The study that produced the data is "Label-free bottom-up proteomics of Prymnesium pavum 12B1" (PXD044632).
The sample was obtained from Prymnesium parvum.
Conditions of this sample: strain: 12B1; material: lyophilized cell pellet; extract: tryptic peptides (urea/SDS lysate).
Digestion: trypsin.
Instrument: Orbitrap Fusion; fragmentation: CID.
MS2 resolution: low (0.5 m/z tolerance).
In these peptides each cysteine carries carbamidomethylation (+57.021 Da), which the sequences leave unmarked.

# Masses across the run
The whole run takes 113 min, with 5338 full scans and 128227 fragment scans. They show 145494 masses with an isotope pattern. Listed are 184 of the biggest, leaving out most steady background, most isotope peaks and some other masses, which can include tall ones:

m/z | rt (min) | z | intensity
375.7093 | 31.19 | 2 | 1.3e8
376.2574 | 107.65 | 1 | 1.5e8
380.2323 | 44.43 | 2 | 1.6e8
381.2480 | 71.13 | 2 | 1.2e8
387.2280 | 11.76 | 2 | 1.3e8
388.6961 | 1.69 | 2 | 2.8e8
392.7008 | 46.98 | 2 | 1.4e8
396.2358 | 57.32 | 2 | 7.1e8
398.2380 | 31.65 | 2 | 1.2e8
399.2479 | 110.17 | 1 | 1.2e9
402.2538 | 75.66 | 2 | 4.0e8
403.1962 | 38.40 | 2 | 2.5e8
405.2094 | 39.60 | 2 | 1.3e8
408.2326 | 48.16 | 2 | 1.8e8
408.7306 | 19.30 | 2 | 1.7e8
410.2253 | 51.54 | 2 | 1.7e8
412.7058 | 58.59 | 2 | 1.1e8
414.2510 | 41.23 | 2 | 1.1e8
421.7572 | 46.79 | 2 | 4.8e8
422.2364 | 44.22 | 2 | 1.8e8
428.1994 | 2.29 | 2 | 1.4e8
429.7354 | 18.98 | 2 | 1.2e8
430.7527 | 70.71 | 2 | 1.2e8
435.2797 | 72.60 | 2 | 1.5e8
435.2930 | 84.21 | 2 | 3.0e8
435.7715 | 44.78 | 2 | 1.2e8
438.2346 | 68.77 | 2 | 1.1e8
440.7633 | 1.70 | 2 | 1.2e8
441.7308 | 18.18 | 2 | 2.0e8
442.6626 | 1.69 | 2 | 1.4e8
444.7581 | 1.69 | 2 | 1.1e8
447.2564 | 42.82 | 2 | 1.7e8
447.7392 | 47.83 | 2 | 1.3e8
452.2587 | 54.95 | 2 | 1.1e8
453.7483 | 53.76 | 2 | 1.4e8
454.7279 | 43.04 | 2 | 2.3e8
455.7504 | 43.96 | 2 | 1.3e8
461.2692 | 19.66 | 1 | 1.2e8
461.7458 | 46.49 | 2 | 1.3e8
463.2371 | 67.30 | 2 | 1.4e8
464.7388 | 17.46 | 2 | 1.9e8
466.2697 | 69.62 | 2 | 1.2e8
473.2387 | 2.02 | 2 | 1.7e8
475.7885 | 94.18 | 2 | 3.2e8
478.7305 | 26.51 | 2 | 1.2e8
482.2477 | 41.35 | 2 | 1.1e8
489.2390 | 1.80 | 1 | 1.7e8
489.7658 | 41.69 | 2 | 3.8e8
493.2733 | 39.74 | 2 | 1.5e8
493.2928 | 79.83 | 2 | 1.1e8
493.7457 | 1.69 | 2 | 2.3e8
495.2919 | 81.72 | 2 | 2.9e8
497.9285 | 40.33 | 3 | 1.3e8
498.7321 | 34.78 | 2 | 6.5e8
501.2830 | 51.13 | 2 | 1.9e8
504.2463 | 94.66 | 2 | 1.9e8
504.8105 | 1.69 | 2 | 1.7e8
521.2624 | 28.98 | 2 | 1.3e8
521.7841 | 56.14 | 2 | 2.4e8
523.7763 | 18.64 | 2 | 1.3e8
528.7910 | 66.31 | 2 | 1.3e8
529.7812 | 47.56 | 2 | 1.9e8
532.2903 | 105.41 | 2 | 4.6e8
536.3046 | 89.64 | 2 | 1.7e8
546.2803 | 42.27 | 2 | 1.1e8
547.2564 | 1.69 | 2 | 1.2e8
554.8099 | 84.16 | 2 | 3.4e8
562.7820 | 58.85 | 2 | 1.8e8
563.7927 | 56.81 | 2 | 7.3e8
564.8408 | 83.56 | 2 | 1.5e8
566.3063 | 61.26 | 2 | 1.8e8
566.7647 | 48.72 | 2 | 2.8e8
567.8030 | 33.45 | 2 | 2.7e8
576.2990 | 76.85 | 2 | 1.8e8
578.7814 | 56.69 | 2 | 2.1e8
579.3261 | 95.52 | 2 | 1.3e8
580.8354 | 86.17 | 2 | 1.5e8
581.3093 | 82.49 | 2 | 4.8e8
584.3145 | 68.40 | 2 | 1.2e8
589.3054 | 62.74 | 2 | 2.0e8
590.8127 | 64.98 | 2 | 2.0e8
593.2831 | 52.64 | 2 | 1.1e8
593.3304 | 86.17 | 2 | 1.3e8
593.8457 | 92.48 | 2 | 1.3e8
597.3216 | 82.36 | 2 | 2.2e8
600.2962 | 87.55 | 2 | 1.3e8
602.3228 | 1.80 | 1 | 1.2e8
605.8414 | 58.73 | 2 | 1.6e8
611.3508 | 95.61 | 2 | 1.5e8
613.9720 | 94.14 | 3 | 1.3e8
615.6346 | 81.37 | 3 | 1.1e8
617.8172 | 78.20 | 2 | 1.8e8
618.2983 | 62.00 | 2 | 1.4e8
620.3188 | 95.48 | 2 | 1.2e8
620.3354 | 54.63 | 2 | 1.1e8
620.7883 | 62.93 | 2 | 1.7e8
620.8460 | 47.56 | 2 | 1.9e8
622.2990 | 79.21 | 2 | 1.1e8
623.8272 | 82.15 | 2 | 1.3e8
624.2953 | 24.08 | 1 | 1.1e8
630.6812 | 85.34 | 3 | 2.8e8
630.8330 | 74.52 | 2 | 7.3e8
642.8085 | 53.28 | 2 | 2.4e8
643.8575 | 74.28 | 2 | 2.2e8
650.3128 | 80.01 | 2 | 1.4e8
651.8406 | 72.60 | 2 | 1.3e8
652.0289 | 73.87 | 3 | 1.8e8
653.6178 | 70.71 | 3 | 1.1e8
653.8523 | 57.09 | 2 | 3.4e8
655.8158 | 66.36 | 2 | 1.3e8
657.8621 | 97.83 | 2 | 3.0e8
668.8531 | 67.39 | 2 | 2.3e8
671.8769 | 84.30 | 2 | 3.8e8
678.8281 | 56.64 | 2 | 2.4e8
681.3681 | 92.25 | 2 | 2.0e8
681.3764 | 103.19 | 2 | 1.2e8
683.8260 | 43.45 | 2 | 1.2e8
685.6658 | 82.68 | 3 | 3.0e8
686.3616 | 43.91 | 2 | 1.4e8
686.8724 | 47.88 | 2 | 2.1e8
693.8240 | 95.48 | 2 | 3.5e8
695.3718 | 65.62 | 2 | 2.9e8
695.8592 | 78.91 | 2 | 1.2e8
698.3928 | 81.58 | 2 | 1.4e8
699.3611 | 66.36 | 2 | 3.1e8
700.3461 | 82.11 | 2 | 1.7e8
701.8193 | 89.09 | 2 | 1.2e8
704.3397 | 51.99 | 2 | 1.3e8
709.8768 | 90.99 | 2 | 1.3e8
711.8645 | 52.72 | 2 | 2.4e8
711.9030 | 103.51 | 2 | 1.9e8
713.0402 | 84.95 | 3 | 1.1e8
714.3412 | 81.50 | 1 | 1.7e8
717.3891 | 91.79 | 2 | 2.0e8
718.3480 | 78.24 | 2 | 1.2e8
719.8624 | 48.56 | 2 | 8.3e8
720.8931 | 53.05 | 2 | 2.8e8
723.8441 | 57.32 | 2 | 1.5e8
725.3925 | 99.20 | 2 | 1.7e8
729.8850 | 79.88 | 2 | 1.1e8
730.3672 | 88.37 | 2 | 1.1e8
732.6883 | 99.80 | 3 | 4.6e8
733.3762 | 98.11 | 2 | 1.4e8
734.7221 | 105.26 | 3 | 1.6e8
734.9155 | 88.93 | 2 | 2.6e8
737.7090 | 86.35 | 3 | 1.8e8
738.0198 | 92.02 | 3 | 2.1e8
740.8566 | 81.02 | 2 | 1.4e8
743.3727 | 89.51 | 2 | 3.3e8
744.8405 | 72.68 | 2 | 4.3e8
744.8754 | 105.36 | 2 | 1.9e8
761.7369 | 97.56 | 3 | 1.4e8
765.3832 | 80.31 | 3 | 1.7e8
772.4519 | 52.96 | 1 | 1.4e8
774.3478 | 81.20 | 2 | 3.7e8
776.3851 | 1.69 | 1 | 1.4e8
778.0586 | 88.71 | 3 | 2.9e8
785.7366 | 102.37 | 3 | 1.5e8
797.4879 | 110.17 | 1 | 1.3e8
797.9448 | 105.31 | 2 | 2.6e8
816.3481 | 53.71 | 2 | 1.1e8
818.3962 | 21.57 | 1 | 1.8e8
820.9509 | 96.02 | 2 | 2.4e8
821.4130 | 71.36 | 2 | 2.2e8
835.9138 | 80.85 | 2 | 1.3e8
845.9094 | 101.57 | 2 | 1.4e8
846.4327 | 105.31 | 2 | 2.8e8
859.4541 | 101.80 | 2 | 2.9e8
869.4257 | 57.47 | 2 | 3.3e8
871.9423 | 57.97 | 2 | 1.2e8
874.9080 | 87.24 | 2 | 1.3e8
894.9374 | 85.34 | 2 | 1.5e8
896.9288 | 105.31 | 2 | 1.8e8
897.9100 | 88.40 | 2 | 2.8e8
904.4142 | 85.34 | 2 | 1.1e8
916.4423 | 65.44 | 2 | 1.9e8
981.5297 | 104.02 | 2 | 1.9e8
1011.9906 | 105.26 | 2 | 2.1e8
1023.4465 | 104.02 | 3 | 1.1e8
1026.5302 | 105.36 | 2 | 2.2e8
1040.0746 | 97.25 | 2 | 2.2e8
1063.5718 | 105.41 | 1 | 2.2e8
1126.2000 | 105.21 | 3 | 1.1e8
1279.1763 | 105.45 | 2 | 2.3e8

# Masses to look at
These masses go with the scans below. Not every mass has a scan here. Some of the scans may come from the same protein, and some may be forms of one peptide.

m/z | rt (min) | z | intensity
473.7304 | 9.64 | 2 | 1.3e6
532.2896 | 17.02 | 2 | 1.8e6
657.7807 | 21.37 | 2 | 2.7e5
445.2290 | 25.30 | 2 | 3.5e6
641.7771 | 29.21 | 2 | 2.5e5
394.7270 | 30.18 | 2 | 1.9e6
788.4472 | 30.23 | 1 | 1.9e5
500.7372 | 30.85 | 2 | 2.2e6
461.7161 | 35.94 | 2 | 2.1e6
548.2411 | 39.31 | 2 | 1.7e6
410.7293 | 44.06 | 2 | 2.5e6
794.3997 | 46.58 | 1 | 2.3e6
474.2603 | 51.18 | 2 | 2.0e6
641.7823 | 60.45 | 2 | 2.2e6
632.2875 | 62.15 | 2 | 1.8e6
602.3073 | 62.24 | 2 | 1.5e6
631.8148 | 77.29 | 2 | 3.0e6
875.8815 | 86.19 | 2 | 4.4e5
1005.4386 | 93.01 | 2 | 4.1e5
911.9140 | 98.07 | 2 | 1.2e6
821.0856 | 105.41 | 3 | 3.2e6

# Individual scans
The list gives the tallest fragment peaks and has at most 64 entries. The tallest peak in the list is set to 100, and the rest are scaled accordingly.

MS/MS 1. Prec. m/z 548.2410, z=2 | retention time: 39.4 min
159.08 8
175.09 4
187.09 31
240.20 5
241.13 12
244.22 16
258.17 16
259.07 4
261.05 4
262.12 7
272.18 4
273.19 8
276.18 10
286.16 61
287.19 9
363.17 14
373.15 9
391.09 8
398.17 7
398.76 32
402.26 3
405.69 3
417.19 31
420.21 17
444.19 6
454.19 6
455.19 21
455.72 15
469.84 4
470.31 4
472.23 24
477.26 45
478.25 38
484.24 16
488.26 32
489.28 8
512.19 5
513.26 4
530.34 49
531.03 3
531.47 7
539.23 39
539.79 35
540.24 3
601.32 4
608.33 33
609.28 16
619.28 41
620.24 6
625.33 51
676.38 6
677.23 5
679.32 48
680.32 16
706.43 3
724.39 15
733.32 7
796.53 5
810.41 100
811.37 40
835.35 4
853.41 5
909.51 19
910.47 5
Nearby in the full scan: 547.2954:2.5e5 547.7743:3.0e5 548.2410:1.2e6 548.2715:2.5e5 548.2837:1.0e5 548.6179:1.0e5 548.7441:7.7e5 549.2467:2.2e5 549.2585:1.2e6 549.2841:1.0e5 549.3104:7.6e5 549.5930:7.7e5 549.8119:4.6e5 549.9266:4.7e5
Explained peaks:
mz,ion
276.18,y2
363.17,y3
420.21,y4
477.26,y5
608.33,y6
679.32,y7
810.41,y8
405.69,y8++
909.51,y9
455.19,y9++
187.09,b2
286.16,b3
417.19,b4
488.26,b5
619.28,b6
676.38,b7
733.32,b8
402.26,y4-H2O
470.31,b5-H2O
601.32,b6-H2O
159.08,a2
258.17,a3 or y2-H2O
539.23,precursor-H2O++
489.28,b5 isotope
609.28,y6 isotope
620.24,b6 isotope
680.32,y7 isotope
811.37,y8 isotope
910.47,y9 isotope
Possible sequences:
- DAVMAMGGSEK, probability 0.99
Source protein: Kinesin motor domain-containing protein (AB1Y20_009661, A0AB34K2N5)

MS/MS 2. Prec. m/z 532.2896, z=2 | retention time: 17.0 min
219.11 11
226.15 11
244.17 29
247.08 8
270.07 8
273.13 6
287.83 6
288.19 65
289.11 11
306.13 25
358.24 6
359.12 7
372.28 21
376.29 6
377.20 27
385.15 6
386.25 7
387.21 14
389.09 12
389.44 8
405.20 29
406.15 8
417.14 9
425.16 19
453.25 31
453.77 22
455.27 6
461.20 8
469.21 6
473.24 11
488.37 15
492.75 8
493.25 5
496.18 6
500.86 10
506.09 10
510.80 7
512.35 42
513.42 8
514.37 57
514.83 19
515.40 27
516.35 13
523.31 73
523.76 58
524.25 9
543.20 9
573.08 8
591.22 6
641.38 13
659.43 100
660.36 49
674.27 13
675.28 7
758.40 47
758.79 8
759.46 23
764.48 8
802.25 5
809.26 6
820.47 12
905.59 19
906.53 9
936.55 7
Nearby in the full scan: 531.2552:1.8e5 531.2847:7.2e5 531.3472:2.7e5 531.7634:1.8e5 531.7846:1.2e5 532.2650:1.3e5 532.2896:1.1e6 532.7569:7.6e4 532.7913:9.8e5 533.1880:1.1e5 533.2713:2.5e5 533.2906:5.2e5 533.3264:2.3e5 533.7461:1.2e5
Explained peaks:
mz,ion
244.17,y2
372.28,y3
473.24,y4
659.43,y6
758.40,y7
905.59,y8
453.25,y8++
306.13,b3
405.20,b4
591.22,b6
820.47,b8
226.15,y2-H2O
455.27,y4-H2O
641.38,y6-H2O
288.19,b3-H2O
387.21,b4-H2O
674.27,b7-H2O
377.20,a4
523.31,precursor-H2O++
406.15,b4 isotope
660.36,y6 isotope
906.53,y8 isotope
Possible sequences:
- GTFVEGTKPK, probability 0.99
Source protein: Kinesin motor domain-containing protein (AB1Y20_009661, A0AB34K2N5)

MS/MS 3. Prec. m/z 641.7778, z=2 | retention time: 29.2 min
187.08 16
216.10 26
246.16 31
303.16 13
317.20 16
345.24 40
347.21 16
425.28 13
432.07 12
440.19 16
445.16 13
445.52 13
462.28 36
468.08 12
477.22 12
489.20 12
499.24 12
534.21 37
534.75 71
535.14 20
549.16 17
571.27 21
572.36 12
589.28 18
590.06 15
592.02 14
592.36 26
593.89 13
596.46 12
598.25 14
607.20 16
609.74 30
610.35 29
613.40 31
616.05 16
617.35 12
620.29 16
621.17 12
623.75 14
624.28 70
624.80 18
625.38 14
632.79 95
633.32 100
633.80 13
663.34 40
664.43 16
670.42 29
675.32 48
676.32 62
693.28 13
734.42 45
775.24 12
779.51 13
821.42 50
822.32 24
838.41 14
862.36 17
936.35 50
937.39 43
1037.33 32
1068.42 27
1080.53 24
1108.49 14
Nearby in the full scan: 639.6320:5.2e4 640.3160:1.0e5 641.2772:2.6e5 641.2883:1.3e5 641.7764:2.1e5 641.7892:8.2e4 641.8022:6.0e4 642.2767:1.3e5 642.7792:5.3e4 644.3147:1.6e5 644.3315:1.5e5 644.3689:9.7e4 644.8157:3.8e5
Explained peaks:
mz,ion
246.16,y2
317.20,y3
592.36,y5
663.34,y6
734.42,y7
821.42,y8
936.35,y9
534.21,y10++
598.25,y12++
216.10,b3
347.21,b4
462.28,b5
549.16,b6
620.29,b7
838.41,b9
1037.33,b11
1108.49,b12
445.16,y4 or b5-NH3
632.79,precursor-H2O++
664.43,y6 isotope
822.32,y8 isotope
Possible sequences:
- SGAMDSAAM[Oxidation]QAAR, probability 0.99
Source protein: Kinesin motor domain-containing protein (AB1Y20_009661, A0AB34K2N5)

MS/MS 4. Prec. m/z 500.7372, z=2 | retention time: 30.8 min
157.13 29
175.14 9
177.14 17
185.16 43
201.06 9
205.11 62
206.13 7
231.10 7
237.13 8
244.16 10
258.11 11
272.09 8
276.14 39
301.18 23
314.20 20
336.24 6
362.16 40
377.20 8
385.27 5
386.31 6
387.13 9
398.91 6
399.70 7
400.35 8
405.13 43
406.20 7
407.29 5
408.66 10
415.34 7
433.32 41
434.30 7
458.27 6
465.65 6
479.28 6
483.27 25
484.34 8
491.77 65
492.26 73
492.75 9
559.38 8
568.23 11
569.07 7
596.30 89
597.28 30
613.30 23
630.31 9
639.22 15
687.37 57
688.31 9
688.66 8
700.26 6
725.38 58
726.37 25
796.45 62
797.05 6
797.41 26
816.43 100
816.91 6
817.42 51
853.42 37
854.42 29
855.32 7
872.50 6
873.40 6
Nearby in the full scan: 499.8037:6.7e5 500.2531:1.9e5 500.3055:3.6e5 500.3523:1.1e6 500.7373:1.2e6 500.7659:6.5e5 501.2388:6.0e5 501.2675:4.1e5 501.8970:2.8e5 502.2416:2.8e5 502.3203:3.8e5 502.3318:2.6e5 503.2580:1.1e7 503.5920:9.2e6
Explained peaks:
mz,ion
362.16,y3
433.32,y4
596.30,y5
725.38,y6
796.45,y7
398.91,y7++
853.42,y8
205.11,b2
276.14,b3
405.13,b4
568.23,b5
639.22,b6
726.37,b7
854.42,b8
415.34,y4-H2O
387.13,b4-H2O
177.14,a2
377.20,a4
258.11,b3-H2O or y2-NH3
491.77,precursor-H2O++
406.20,b4 isotope
434.30,y4 isotope
597.28,y5 isotope
855.32,b8 isotope
Possible sequences:
- FGAEYASQK, probability 0.99
Source protein: Kinesin motor domain-containing protein (AB1Y20_009661, A0AB34K2N5)

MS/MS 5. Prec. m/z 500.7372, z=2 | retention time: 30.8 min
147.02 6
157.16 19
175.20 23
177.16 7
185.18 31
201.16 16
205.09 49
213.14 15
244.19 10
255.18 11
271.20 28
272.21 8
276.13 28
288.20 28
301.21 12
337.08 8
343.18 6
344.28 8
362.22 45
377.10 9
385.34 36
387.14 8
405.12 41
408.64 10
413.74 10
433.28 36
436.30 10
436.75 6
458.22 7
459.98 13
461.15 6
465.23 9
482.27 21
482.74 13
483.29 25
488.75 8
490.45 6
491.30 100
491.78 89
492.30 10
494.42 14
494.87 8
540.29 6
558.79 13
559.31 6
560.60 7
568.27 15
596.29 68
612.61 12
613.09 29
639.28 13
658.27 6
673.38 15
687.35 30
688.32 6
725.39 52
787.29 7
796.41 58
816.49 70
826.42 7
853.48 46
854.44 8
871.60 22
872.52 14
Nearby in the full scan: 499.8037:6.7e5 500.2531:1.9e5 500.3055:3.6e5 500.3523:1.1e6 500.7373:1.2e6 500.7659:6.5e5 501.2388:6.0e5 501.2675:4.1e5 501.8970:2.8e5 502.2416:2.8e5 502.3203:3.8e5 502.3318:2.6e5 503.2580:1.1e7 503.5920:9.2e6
Same precursor as scan 4 and at about the same time. Shared peaks include that scan's b5, b6, y3, y4, y5, y6, y7 and y8.
Explained peaks:
mz,ion
147.02,y1
362.22,y3
433.28,y4
596.29,y5
725.39,y6
796.41,y7
853.48,y8
205.09,b2
276.13,b3
405.12,b4
568.27,b5
639.28,b6
387.14,b4-H2O
177.16,a2
540.29,a5
826.42,a8
491.78,precursor-H2O++
Possible sequences:
- FGAEYASQK, probability 0.99
Source protein: Kinesin motor domain-containing protein (AB1Y20_009661, A0AB34K2N5)

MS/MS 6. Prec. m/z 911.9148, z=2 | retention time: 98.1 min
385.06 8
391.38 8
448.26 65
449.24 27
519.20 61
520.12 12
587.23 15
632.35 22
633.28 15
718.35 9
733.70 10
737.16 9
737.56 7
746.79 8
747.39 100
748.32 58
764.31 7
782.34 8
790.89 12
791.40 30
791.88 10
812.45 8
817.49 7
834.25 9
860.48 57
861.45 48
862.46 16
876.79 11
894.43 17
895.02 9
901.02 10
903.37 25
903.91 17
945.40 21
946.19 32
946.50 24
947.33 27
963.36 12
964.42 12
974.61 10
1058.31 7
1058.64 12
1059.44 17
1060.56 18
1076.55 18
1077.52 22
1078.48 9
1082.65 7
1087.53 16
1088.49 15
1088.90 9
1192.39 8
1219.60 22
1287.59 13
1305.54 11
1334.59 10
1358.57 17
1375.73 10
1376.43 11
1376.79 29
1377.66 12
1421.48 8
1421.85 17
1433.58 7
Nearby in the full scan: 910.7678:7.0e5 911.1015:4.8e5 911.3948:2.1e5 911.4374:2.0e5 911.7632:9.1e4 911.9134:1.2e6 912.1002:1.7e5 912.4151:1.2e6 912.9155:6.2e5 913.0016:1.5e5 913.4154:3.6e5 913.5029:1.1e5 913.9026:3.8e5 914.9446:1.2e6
Explained peaks:
mz,ion
391.38,y3
448.26,y4
519.20,y5
632.35,y6
747.39,y7
860.48,y8
1087.53,y10
790.89,y14++
963.36,b8
1076.55,b9
1375.73,b12
385.06,b3-H2O
587.23,b5-H2O
718.35,b6-H2O
945.40,b8-H2O
1059.44,b9-NH3
1287.59,b11-NH3
1358.57,b12-NH3
449.24,y4 isotope
520.12,y5 isotope
748.32,y7 isotope
Possible sequences:
- EICSDMNLIDLAGSER, probability 0.99
Source protein: Kinesin motor domain-containing protein (AB1Y20_009661, A0AB34K2N5)

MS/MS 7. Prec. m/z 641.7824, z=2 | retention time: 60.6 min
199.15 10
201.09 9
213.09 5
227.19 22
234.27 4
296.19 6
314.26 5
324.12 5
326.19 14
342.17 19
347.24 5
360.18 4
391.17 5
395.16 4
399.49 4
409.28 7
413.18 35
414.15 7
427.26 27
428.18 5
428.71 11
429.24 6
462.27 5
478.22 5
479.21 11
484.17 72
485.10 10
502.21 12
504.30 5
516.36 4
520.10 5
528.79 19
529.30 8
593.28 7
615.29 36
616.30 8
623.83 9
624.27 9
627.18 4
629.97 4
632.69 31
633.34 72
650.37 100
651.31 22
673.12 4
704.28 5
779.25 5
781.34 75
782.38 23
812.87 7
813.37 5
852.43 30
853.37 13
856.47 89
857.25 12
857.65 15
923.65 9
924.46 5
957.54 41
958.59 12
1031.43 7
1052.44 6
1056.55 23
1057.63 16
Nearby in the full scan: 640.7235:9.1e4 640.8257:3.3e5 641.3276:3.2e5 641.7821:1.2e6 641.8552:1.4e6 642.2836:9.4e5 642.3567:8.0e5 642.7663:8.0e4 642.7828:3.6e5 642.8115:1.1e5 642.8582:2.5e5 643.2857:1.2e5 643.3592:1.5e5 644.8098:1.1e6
Explained peaks:
mz,ion
234.27,y2
347.24,y3
478.22,y4
593.28,y5
650.37,y6
781.34,y7
391.17,y7++
852.43,y8
923.65,y9
462.27,y9++
1052.44,y10
360.18,b3
502.21,b5
213.09,b2-H2O
342.17,b3-H2O
413.18,b4-H2O
484.17,b5-H2O
615.29,b6-H2O
1031.43,b10-H2O
632.69,precursor-H2O++
485.10,b5-H2O isotope
651.31,y6 isotope
782.38,y7 isotope
853.37,y8 isotope
924.46,y9 isotope
Possible sequences:
- ETEAAMGDMLSK, probability 0.99
Source protein: Kinesin motor domain-containing protein (AB1Y20_009661, A0AB34K2N5)

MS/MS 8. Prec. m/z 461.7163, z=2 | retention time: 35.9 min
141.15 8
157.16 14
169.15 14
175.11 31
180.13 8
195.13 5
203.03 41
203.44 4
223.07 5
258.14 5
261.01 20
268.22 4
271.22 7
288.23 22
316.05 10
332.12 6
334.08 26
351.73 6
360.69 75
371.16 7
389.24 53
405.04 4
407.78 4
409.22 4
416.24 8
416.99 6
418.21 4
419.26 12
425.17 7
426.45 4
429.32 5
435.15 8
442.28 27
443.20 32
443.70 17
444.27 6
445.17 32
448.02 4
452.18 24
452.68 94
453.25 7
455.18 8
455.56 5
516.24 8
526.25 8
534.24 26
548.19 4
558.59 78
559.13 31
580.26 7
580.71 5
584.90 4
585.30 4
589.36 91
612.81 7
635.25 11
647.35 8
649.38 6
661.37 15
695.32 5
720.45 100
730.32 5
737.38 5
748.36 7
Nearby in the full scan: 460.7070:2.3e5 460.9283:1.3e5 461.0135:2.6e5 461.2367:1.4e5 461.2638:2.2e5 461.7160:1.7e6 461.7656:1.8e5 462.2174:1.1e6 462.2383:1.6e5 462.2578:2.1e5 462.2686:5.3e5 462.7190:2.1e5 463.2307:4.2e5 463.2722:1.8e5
Explained peaks:
mz,ion
288.23,y2
389.24,y3
589.36,y5
720.45,y6
360.69,y6++
203.03,b2
334.08,b3
534.24,b5
635.25,b6
748.36,b7
157.16,y1-H2O
271.22,y2-NH3
442.28,y4-H2O
316.05,b3-H2O
445.17,b4-H2O
516.24,b5-H2O
730.32,b7-H2O
435.15,a4
175.11,y1 or a2
452.68,precursor-H2O++
Possible sequences:
- SDMEATLR, probability 0.99
Source protein: Kinesin motor domain-containing protein (AB1Y20_009661, A0AB34K2N5)

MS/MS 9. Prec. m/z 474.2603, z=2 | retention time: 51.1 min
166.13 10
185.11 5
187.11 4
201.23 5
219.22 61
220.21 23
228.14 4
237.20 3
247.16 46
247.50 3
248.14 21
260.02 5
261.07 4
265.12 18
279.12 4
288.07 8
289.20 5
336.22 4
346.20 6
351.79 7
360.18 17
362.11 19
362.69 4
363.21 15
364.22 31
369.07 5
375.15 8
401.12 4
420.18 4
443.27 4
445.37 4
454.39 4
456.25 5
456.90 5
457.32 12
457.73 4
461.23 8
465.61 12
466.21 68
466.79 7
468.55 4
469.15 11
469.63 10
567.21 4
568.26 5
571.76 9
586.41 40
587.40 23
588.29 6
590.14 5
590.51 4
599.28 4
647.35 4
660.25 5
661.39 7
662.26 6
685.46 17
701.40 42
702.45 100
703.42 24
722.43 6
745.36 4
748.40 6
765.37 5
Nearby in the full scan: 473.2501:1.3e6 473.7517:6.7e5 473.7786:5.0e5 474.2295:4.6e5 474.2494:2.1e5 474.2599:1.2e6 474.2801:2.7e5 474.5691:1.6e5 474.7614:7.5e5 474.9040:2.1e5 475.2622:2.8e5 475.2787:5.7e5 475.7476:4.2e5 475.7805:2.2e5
Explained peaks:
mz,ion
586.41,y6
701.40,y7
247.16,b2
362.11,b3
201.23,y2-NH3
219.22,a2
465.61,precursor-H2O++
466.21,precursor-NH3++
Possible sequences:
- FVDPVTAAK, probability 0.35
Source protein: Kinesin motor domain-containing protein (AB1Y20_009661, A0AB34K2N5), if the peptide is right

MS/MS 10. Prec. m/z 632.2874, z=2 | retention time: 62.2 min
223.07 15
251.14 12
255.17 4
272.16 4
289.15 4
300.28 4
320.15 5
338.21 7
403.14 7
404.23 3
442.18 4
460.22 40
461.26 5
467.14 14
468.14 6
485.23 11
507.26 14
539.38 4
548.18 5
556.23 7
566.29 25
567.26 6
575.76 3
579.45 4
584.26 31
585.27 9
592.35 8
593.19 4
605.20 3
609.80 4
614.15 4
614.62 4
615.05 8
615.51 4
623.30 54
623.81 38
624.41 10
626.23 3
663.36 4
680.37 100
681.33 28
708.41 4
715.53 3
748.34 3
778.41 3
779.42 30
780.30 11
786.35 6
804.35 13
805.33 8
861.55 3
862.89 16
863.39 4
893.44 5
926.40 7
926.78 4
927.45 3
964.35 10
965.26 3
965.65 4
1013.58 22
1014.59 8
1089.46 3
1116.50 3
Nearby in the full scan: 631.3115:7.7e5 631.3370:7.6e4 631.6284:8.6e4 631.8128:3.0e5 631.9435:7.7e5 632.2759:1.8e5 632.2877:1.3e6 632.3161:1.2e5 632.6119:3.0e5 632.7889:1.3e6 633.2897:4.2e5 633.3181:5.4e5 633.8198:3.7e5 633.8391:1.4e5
Explained peaks:
mz,ion
289.15,y2
403.14,y3
460.22,y4
680.37,y6
779.42,y7
926.40,y8
1013.58,y9
507.26,y9++
251.14,b2
338.21,b3
485.23,b4
584.26,b5
804.35,b7
1089.46,b10
272.16,y2-NH3
442.18,y4-H2O
663.36,y6-NH3
320.15,b3-H2O
467.14,b4-H2O
566.29,b5-H2O
786.35,b7-H2O
223.07,a2
461.26,y4 isotope
468.14,b4-H2O isotope
567.26,b5-H2O isotope
585.27,b5 isotope
681.33,y6 isotope
780.30,y7 isotope
805.33,b7 isotope
1014.59,y9 isotope
Possible sequences:
- SYSFVGYGNNR, probability 0.99
Source protein: Kinesin motor domain-containing protein (AB1Y20_009661, A0AB34K2N5)

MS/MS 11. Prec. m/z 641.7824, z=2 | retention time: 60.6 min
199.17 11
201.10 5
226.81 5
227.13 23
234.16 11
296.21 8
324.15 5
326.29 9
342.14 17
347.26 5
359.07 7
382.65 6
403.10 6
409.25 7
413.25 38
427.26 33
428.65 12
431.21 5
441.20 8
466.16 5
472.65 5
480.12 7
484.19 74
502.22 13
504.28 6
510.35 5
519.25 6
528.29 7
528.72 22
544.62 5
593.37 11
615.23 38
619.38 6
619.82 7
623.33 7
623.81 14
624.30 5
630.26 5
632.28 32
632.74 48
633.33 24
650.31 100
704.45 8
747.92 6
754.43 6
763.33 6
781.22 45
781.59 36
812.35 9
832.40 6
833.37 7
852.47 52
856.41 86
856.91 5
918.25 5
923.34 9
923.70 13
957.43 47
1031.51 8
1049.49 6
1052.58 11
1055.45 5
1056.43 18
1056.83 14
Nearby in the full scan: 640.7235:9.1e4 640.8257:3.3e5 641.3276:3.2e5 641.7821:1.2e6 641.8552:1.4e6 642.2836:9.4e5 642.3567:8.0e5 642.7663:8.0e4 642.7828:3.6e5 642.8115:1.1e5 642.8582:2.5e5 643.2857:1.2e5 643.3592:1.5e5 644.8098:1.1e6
Same precursor as scan 7 and at about the same time. Recurring here: scan 7's y2, y3, y5, y6, y7, y8, y9 and y10.
Explained peaks:
mz,ion
234.16,y2
347.26,y3
593.37,y5
650.31,y6
781.22,y7
852.47,y8
923.70,y9
1052.58,y10
431.21,b4
502.22,b5
1049.49,b10
763.33,y7-H2O
342.14,b3-H2O
413.25,b4-H2O
484.19,b5-H2O
615.23,b6-H2O
918.25,b9-H2O
1031.51,b10-H2O
403.10,a4
632.74,precursor-H2O++
Possible sequences:
- ETEAAMGDMLSK, probability 0.99
Source protein: Kinesin motor domain-containing protein (AB1Y20_009661, A0AB34K2N5)

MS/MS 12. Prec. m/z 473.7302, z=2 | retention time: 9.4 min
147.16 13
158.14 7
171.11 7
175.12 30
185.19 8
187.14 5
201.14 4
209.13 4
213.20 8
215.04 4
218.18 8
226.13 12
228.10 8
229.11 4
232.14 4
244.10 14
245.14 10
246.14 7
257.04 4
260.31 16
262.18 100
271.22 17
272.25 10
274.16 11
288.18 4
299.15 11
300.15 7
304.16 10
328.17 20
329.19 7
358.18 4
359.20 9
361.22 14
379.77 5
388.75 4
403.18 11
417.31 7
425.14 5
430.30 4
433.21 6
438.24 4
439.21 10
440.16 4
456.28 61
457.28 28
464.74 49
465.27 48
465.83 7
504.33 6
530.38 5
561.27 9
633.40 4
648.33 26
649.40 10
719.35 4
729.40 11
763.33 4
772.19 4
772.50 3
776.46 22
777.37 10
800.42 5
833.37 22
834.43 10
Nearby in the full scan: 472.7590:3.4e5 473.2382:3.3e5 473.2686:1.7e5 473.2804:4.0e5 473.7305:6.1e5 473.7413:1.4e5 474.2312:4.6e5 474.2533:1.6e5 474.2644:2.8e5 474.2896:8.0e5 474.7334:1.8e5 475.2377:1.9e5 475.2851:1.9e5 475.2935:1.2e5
Explained peaks:
mz,ion
175.12,y1
304.16,y2
433.21,y3
561.27,y4
648.33,y5
719.35,y6
776.46,y7
388.75,y7++
833.37,y8
417.31,y8++
171.11,b2
228.10,b3
299.15,b4
772.50,b8
158.14,y1-NH3
271.22,a4
358.18,a5
464.74,precursor-H2O++
649.40,y5 isotope
777.37,y7 isotope
834.43,y8 isotope
Possible sequences:
- IGGASQEER, probability 0.99
Source protein: Kinesin motor domain-containing protein (AB1Y20_009661, A0AB34K2N5)

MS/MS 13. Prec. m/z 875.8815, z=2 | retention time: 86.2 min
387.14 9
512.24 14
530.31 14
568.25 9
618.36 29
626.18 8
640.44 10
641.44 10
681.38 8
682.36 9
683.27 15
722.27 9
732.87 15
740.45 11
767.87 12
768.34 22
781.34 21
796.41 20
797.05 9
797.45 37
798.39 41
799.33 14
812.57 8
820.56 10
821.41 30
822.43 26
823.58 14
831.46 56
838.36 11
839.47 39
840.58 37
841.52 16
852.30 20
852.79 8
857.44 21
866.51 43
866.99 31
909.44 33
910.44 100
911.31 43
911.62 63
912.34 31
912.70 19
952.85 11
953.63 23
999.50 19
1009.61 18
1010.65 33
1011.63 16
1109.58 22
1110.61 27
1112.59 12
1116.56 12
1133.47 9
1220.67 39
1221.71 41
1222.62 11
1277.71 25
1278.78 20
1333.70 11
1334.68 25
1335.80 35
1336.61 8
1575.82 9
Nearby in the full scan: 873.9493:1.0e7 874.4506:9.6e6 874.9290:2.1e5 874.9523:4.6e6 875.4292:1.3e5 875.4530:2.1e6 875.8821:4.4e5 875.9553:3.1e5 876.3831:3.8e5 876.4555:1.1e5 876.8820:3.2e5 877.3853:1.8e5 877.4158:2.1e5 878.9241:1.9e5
Explained peaks:
mz,ion
618.36,y7
781.34,y8
852.30,y9
999.50,y10
1112.59,y11
1133.47,b9
1116.56,b9-NH3
866.51,precursor-H2O++
Possible sequences:
- GFNCCLFAYGQTGAGK, probability 0.90
Source protein: Kinesin motor domain-containing protein (AB1Y20_009661, A0AB34K2N5)

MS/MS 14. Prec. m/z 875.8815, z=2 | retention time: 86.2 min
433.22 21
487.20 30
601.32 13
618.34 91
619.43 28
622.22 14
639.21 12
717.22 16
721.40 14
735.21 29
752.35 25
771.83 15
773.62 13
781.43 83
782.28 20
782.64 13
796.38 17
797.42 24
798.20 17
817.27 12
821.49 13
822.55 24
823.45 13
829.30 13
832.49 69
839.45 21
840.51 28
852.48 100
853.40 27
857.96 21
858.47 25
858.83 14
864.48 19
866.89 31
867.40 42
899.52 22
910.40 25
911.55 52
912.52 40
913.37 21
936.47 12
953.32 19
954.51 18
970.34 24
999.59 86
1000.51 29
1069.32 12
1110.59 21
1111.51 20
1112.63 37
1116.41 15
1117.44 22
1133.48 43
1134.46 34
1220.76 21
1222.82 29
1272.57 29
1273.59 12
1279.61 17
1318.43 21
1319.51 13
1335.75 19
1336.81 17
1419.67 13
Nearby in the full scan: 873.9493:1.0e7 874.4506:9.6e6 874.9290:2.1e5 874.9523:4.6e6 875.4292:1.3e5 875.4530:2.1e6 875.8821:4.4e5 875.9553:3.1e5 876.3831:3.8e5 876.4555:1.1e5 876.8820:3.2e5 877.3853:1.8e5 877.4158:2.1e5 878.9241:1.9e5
The same precursor as scan 13 and at about the same time. The peaks in common include scan 13's b9, y7, y8, y9, y10 and y11.
Explained peaks:
mz,ion
433.22,y5
618.34,y7
781.43,y8
852.48,y9
999.59,y10
1112.63,y11
1272.57,y12
639.21,b5
752.35,b6
899.52,b7
970.34,b8
1133.48,b9
1318.43,b11
1419.67,b12
601.32,y7-NH3
622.22,b5-NH3
735.21,b6-NH3
953.32,b8-NH3
1116.41,b9-NH3
866.89,precursor-H2O++
619.43,y7 isotope
782.28,y8 isotope
853.40,y9 isotope
1000.51,y10 isotope
1134.46,b9 isotope
1273.59,y12 isotope
1319.51,b11 isotope
Possible sequences:
- GFNCCLFAYGQTGAGK, probability 0.99
Source protein: Kinesin motor domain-containing protein (AB1Y20_009661, A0AB34K2N5)

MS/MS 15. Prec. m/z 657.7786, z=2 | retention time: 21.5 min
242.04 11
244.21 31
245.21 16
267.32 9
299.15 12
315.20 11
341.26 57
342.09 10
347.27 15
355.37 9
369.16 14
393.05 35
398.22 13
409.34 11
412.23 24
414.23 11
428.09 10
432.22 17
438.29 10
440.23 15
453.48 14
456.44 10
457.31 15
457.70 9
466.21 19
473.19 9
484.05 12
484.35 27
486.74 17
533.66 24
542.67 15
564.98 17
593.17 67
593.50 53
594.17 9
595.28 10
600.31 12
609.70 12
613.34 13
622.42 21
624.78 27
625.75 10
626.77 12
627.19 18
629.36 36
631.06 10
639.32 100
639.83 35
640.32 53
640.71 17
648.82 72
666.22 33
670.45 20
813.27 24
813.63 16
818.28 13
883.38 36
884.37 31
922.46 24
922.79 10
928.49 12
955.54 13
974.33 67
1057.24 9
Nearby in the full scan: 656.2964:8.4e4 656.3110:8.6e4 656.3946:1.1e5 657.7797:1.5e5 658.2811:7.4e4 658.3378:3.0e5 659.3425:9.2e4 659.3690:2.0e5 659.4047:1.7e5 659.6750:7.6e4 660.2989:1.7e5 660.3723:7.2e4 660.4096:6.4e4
Relative to scan 7, this peptide measures about 31.99 Da heavier. Recurring here: that scan's y3. Shifted by that mass: that scan's y7 to 813.27, y9 to 955.54.
Explained peaks:
mz,ion
347.27,y3
666.22,y6
813.27,y7
955.54,y9
542.67,y10++
593.17,y11++
484.05,b5-H2O
648.82,precursor-H2O++
Possible sequences:
- ETEAAM[Oxidation]GDM[Oxidation]LSK, probability 0.99
Source protein: Kinesin motor domain-containing protein (AB1Y20_009661, A0AB34K2N5)

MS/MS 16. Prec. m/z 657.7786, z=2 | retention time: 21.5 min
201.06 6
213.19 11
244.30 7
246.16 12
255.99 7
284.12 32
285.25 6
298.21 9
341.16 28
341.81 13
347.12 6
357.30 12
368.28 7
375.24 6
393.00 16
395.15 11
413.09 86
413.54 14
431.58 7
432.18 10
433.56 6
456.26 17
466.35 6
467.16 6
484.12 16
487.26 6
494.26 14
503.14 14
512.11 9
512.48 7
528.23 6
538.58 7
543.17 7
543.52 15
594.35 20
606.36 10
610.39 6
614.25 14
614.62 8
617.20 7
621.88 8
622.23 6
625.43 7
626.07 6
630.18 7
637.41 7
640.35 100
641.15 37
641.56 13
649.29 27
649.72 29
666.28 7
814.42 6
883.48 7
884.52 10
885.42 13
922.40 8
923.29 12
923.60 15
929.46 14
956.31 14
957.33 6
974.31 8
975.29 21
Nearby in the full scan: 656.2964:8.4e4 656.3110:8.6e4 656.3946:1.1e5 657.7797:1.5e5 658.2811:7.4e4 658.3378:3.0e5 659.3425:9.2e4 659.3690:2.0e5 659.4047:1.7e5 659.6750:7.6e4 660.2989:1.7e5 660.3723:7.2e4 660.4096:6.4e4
Explained peaks:
mz,ion
347.12,y3
494.26,y4
666.28,y6
884.52,y8
213.19,b2-H2O
413.09,b4-H2O
484.12,b5-H2O
Possible sequences:
- ETEAAM[Oxidation]GDM[Oxidation]LSK, probability 0.90
Source protein: Kinesin motor domain-containing protein (AB1Y20_009661, A0AB34K2N5)

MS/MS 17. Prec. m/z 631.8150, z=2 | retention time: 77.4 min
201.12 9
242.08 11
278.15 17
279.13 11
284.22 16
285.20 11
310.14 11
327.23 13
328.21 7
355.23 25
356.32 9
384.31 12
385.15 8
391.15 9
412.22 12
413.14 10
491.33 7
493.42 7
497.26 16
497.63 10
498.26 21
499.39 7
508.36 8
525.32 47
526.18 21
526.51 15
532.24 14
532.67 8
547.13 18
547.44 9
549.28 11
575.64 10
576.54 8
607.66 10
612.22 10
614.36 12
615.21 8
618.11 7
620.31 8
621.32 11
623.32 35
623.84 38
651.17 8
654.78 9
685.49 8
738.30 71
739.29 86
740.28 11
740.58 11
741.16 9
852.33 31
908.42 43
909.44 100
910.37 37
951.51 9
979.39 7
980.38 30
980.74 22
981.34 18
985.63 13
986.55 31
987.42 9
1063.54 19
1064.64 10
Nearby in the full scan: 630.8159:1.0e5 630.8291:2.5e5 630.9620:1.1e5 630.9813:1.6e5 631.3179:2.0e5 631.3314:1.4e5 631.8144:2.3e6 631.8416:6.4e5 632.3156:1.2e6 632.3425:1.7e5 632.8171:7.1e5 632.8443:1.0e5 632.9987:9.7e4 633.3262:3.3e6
Explained peaks:
mz,ion
278.15,y2
651.17,y5
738.30,y6
908.42,y8
979.39,y9
284.22,b3
355.23,b4
412.22,b5
525.32,b6
985.63,b10
327.23,a4
384.31,a5
526.18,b6 isotope
Possible sequences:
- LGLAGISEEDMK, probability 0.99
Source protein: Kinesin motor domain-containing protein (AB1Y20_009661, A0AB34K2N5)

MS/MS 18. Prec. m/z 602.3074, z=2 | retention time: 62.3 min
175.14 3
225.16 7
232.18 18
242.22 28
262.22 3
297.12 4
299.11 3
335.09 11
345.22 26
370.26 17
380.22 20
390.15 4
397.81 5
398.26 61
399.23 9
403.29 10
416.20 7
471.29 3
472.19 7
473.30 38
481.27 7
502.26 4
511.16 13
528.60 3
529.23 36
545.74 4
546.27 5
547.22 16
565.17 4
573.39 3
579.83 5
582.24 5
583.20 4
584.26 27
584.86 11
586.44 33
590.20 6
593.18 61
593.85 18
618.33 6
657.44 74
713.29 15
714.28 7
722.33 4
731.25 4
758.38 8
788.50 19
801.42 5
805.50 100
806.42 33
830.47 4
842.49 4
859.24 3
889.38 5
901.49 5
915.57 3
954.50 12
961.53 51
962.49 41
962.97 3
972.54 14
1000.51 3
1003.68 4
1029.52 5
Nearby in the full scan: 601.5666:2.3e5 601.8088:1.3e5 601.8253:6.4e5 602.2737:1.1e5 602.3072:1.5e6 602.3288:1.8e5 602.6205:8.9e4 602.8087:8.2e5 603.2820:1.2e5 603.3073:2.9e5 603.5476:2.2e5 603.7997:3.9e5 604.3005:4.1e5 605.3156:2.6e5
Explained peaks:
mz,ion
175.14,y1
232.18,y2
345.22,y3
473.30,y4
586.44,y5
657.44,y6
788.50,y7
1003.68,y9
502.26,y9++
416.20,b4
547.22,b5
618.33,b6
731.25,b7
972.54,b9
1029.52,b10
297.12,b3-H2O
398.26,b4-H2O
529.23,b5-H2O
713.29,b7-H2O
842.49,b8-NH3
954.50,b9-H2O
593.18,precursor-H2O++
Possible sequences:
- EANTMALQLGR, probability 0.99
Source protein: Kinesin motor domain-containing protein (AB1Y20_009661, A0AB34K2N5)

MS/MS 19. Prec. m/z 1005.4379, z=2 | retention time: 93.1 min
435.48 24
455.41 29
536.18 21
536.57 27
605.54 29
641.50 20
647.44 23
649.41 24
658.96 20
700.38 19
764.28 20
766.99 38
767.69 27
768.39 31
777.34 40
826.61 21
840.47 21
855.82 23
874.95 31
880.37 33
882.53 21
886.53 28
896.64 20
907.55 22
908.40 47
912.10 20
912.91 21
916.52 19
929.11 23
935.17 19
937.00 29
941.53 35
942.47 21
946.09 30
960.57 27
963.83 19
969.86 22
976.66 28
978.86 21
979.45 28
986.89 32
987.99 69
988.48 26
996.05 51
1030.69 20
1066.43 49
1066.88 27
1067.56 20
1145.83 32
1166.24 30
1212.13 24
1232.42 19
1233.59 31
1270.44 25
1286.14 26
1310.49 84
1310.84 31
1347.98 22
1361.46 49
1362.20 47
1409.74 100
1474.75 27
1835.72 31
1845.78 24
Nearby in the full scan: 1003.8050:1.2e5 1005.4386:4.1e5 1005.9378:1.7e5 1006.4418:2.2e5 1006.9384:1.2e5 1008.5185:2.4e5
Explained peaks:
mz,ion
536.18,y4
649.41,y5
777.34,y6
908.40,y7
979.45,y8
1066.43,y9
1310.49,y11
1409.74,y12
912.91,y16++
700.38,b7
1233.59,b12
1361.46,b13
1835.72,b17
996.05,precursor-H2O++
Possible sequences:
- DAEEGVVDESAMQLTMER, probability 0.99
Source protein: Kinesin motor domain-containing protein (AB1Y20_009661, A0AB34K2N5)

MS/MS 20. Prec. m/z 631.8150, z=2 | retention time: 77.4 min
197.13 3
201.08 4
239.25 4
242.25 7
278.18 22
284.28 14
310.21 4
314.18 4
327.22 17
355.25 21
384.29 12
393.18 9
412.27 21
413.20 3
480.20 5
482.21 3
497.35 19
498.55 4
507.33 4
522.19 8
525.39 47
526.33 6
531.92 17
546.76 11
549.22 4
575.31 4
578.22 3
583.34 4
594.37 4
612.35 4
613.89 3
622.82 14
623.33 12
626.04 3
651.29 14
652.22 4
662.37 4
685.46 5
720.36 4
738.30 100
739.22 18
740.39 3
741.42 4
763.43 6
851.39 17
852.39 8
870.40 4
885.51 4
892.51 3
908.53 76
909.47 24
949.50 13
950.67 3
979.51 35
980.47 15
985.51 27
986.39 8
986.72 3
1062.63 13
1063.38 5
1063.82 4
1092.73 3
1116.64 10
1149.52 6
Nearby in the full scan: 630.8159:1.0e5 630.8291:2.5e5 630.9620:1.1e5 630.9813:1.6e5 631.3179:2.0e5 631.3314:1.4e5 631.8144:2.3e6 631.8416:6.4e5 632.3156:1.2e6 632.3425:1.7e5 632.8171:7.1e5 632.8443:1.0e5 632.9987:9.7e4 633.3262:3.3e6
The same precursor as scan 17 and at about the same time. Shared peaks include scan 17's b5, b6, b10, y2, y5, y6, y8 and y9.
Explained peaks:
mz,ion
278.18,y2
393.18,y3
522.19,y4
651.29,y5
738.30,y6
851.39,y7
908.53,y8
979.51,y9
546.76,y10++
1149.52,y11
575.31,y11++
284.28,b3
355.25,b4
412.27,b5
525.39,b6
612.35,b7
741.42,b8
870.40,b9
985.51,b10
1116.64,b11
720.36,y6-H2O
507.33,b6-H2O
594.37,b7-H2O
327.22,a4
384.29,a5
497.35,a6
622.82,precursor-H2O++
413.20,b5 isotope
526.33,b6 isotope
652.22,y5 isotope
739.22,y6 isotope
909.47,y8 isotope
980.47,y9 isotope
986.39,b10 isotope
Possible sequences:
- LGLAGISEEDMK, probability 0.99
Source protein: Kinesin motor domain-containing protein (AB1Y20_009661, A0AB34K2N5)

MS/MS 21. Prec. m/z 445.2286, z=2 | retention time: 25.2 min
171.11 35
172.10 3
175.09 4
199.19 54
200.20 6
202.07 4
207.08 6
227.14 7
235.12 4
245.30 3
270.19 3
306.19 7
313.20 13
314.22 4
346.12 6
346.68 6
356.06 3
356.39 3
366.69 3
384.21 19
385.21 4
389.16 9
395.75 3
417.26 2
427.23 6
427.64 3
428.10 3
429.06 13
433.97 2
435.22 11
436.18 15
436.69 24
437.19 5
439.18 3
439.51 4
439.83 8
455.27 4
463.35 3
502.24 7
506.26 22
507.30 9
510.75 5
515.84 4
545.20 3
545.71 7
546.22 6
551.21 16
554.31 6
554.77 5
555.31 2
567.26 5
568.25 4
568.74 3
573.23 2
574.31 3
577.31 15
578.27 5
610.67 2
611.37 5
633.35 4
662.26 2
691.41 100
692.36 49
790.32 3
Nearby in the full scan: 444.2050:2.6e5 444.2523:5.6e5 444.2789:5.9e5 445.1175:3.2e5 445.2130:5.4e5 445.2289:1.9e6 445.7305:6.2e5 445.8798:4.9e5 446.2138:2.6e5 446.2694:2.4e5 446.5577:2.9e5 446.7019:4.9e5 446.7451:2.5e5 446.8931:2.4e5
Explained peaks:
mz,ion
175.09,y1
306.19,y2
435.22,y3
506.26,y4
577.31,y5
691.41,y6
790.32,y7
199.19,b2
313.20,b3
384.21,b4
455.27,b5
417.26,y3-H2O
567.26,b6-NH3
171.11,a2
436.18,precursor-H2O++
385.21,b4 isotope
507.30,y4 isotope
578.27,y5 isotope
692.36,y6 isotope
Possible sequences:
- VVNAAEMR, probability 0.99
Source protein: Kinesin motor domain-containing protein (AB1Y20_009661, A0AB34K2N5)

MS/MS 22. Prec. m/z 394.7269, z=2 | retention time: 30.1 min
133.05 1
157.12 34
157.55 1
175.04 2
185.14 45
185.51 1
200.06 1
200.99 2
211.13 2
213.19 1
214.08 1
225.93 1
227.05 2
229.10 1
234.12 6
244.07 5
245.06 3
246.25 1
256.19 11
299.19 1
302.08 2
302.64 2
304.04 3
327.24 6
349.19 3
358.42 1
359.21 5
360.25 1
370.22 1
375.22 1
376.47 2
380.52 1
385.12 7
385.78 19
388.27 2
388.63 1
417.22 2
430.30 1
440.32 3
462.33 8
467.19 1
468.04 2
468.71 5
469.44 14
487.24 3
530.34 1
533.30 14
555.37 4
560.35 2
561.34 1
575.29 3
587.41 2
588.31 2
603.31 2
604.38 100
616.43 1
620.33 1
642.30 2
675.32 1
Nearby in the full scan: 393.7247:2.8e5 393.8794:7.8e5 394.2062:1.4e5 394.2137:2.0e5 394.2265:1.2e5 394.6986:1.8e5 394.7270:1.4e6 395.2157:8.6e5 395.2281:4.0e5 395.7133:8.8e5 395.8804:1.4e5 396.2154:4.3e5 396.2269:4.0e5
Explained peaks:
mz,ion
234.12,y2
349.19,y3
462.33,y4
533.30,y5
604.38,y6
302.64,y6++
359.21,y7++
185.14,b2
256.19,b3
327.24,b4
440.32,b5
555.37,b6
642.30,b7
157.12,a2
385.78,precursor-H2O++
Possible sequences:
- ALAALDSK, probability 0.99
Source protein: Kinesin motor domain-containing protein (AB1Y20_009661, A0AB34K2N5)

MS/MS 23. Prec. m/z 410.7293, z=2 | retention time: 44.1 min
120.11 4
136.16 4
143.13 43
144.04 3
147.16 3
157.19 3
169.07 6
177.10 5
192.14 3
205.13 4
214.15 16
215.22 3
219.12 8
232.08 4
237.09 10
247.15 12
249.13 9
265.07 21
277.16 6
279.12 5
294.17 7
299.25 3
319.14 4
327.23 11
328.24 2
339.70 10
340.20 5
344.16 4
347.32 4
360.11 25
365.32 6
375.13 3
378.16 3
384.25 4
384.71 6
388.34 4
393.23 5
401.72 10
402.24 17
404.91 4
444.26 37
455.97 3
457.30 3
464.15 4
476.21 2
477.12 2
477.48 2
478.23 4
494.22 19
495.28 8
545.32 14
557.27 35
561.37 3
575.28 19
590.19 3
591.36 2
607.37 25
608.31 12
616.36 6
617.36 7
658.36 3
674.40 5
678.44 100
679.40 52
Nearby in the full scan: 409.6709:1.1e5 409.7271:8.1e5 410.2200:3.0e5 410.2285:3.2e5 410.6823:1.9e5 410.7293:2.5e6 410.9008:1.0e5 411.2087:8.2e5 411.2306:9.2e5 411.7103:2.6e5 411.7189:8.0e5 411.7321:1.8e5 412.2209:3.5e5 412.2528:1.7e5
Explained peaks:
mz,ion
147.16,y1
294.17,y2
365.32,y3
494.22,y4
607.37,y5
678.44,y6
339.70,y6++
143.13,b2
214.15,b3
327.23,b4
674.40,b7
277.16,y2-NH3
299.25,a4
401.72,precursor-H2O++
120.11,immonium F
495.28,y4 isotope
608.31,y5 isotope
679.40,y6 isotope
Possible sequences:
- AAAIEAFK, probability 0.99
Source protein: Kinesin motor domain-containing protein (AB1Y20_009661, A0AB34K2N5)

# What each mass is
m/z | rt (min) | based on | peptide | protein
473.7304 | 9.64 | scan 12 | IGGASQEER | Kinesin motor domain-containing protein (A0AB34K2N5)
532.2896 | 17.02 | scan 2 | GTFVEGTKPK | Kinesin motor domain-containing protein (A0AB34K2N5)
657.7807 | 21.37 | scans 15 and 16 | ETEAAM[Oxidation]GDM[Oxidation]LSK | Kinesin motor domain-containing protein (A0AB34K2N5)
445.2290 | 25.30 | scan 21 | VVNAAEMR | Kinesin motor domain-containing protein (A0AB34K2N5)
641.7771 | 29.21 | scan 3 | SGAMDSAAM[Oxidation]QAAR | Kinesin motor domain-containing protein (A0AB34K2N5)
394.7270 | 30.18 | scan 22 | ALAALDSK | Kinesin motor domain-containing protein (A0AB34K2N5)
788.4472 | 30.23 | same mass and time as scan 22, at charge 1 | ALAALDSK | Kinesin motor domain-containing protein (A0AB34K2N5)
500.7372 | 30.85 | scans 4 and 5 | FGAEYASQK | Kinesin motor domain-containing protein (A0AB34K2N5)
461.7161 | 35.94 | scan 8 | SDMEATLR | Kinesin motor domain-containing protein (A0AB34K2N5)
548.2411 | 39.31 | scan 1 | DAVMAMGGSEK | Kinesin motor domain-containing protein (A0AB34K2N5)
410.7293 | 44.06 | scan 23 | AAAIEAFK | Kinesin motor domain-containing protein (A0AB34K2N5)
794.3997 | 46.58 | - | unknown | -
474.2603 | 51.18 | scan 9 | FVDPVTAAK (only a guess) | Kinesin motor domain-containing protein (A0AB34K2N5), if the peptide is right
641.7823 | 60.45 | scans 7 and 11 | ETEAAMGDMLSK | Kinesin motor domain-containing protein (A0AB34K2N5)
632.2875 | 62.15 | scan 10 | SYSFVGYGNNR | Kinesin motor domain-containing protein (A0AB34K2N5)
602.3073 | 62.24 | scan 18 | EANTMALQLGR | Kinesin motor domain-containing protein (A0AB34K2N5)
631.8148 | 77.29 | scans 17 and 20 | LGLAGISEEDMK | Kinesin motor domain-containing protein (A0AB34K2N5)
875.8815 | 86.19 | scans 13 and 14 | GFNCCLFAYGQTGAGK | Kinesin motor domain-containing protein (A0AB34K2N5)
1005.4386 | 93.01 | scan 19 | DAEEGVVDESAMQLTMER | Kinesin motor domain-containing protein (A0AB34K2N5)
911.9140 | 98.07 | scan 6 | EICSDMNLIDLAGSER | Kinesin motor domain-containing protein (A0AB34K2N5)
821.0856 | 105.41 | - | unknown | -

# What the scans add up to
- Scans 1, 2, 3, 4, 5, 6, 7, 8, 10, 11, 12, 13, 14, 15, 16, 17, 18, 19, 20, 21, 22 and 23: 16 peptides of Kinesin motor domain-containing protein (AB1Y20_009661, A0AB34K2N5). These scans cover residues 102-110, 127-153, 214-223, 276-291, 487-505, 514-521, 622-633, 654-661, 668-685, 690-698, 713-725, 769-780, 975-982 and 1012-1022 of its 1630 residues. Scan 9 may belong here too.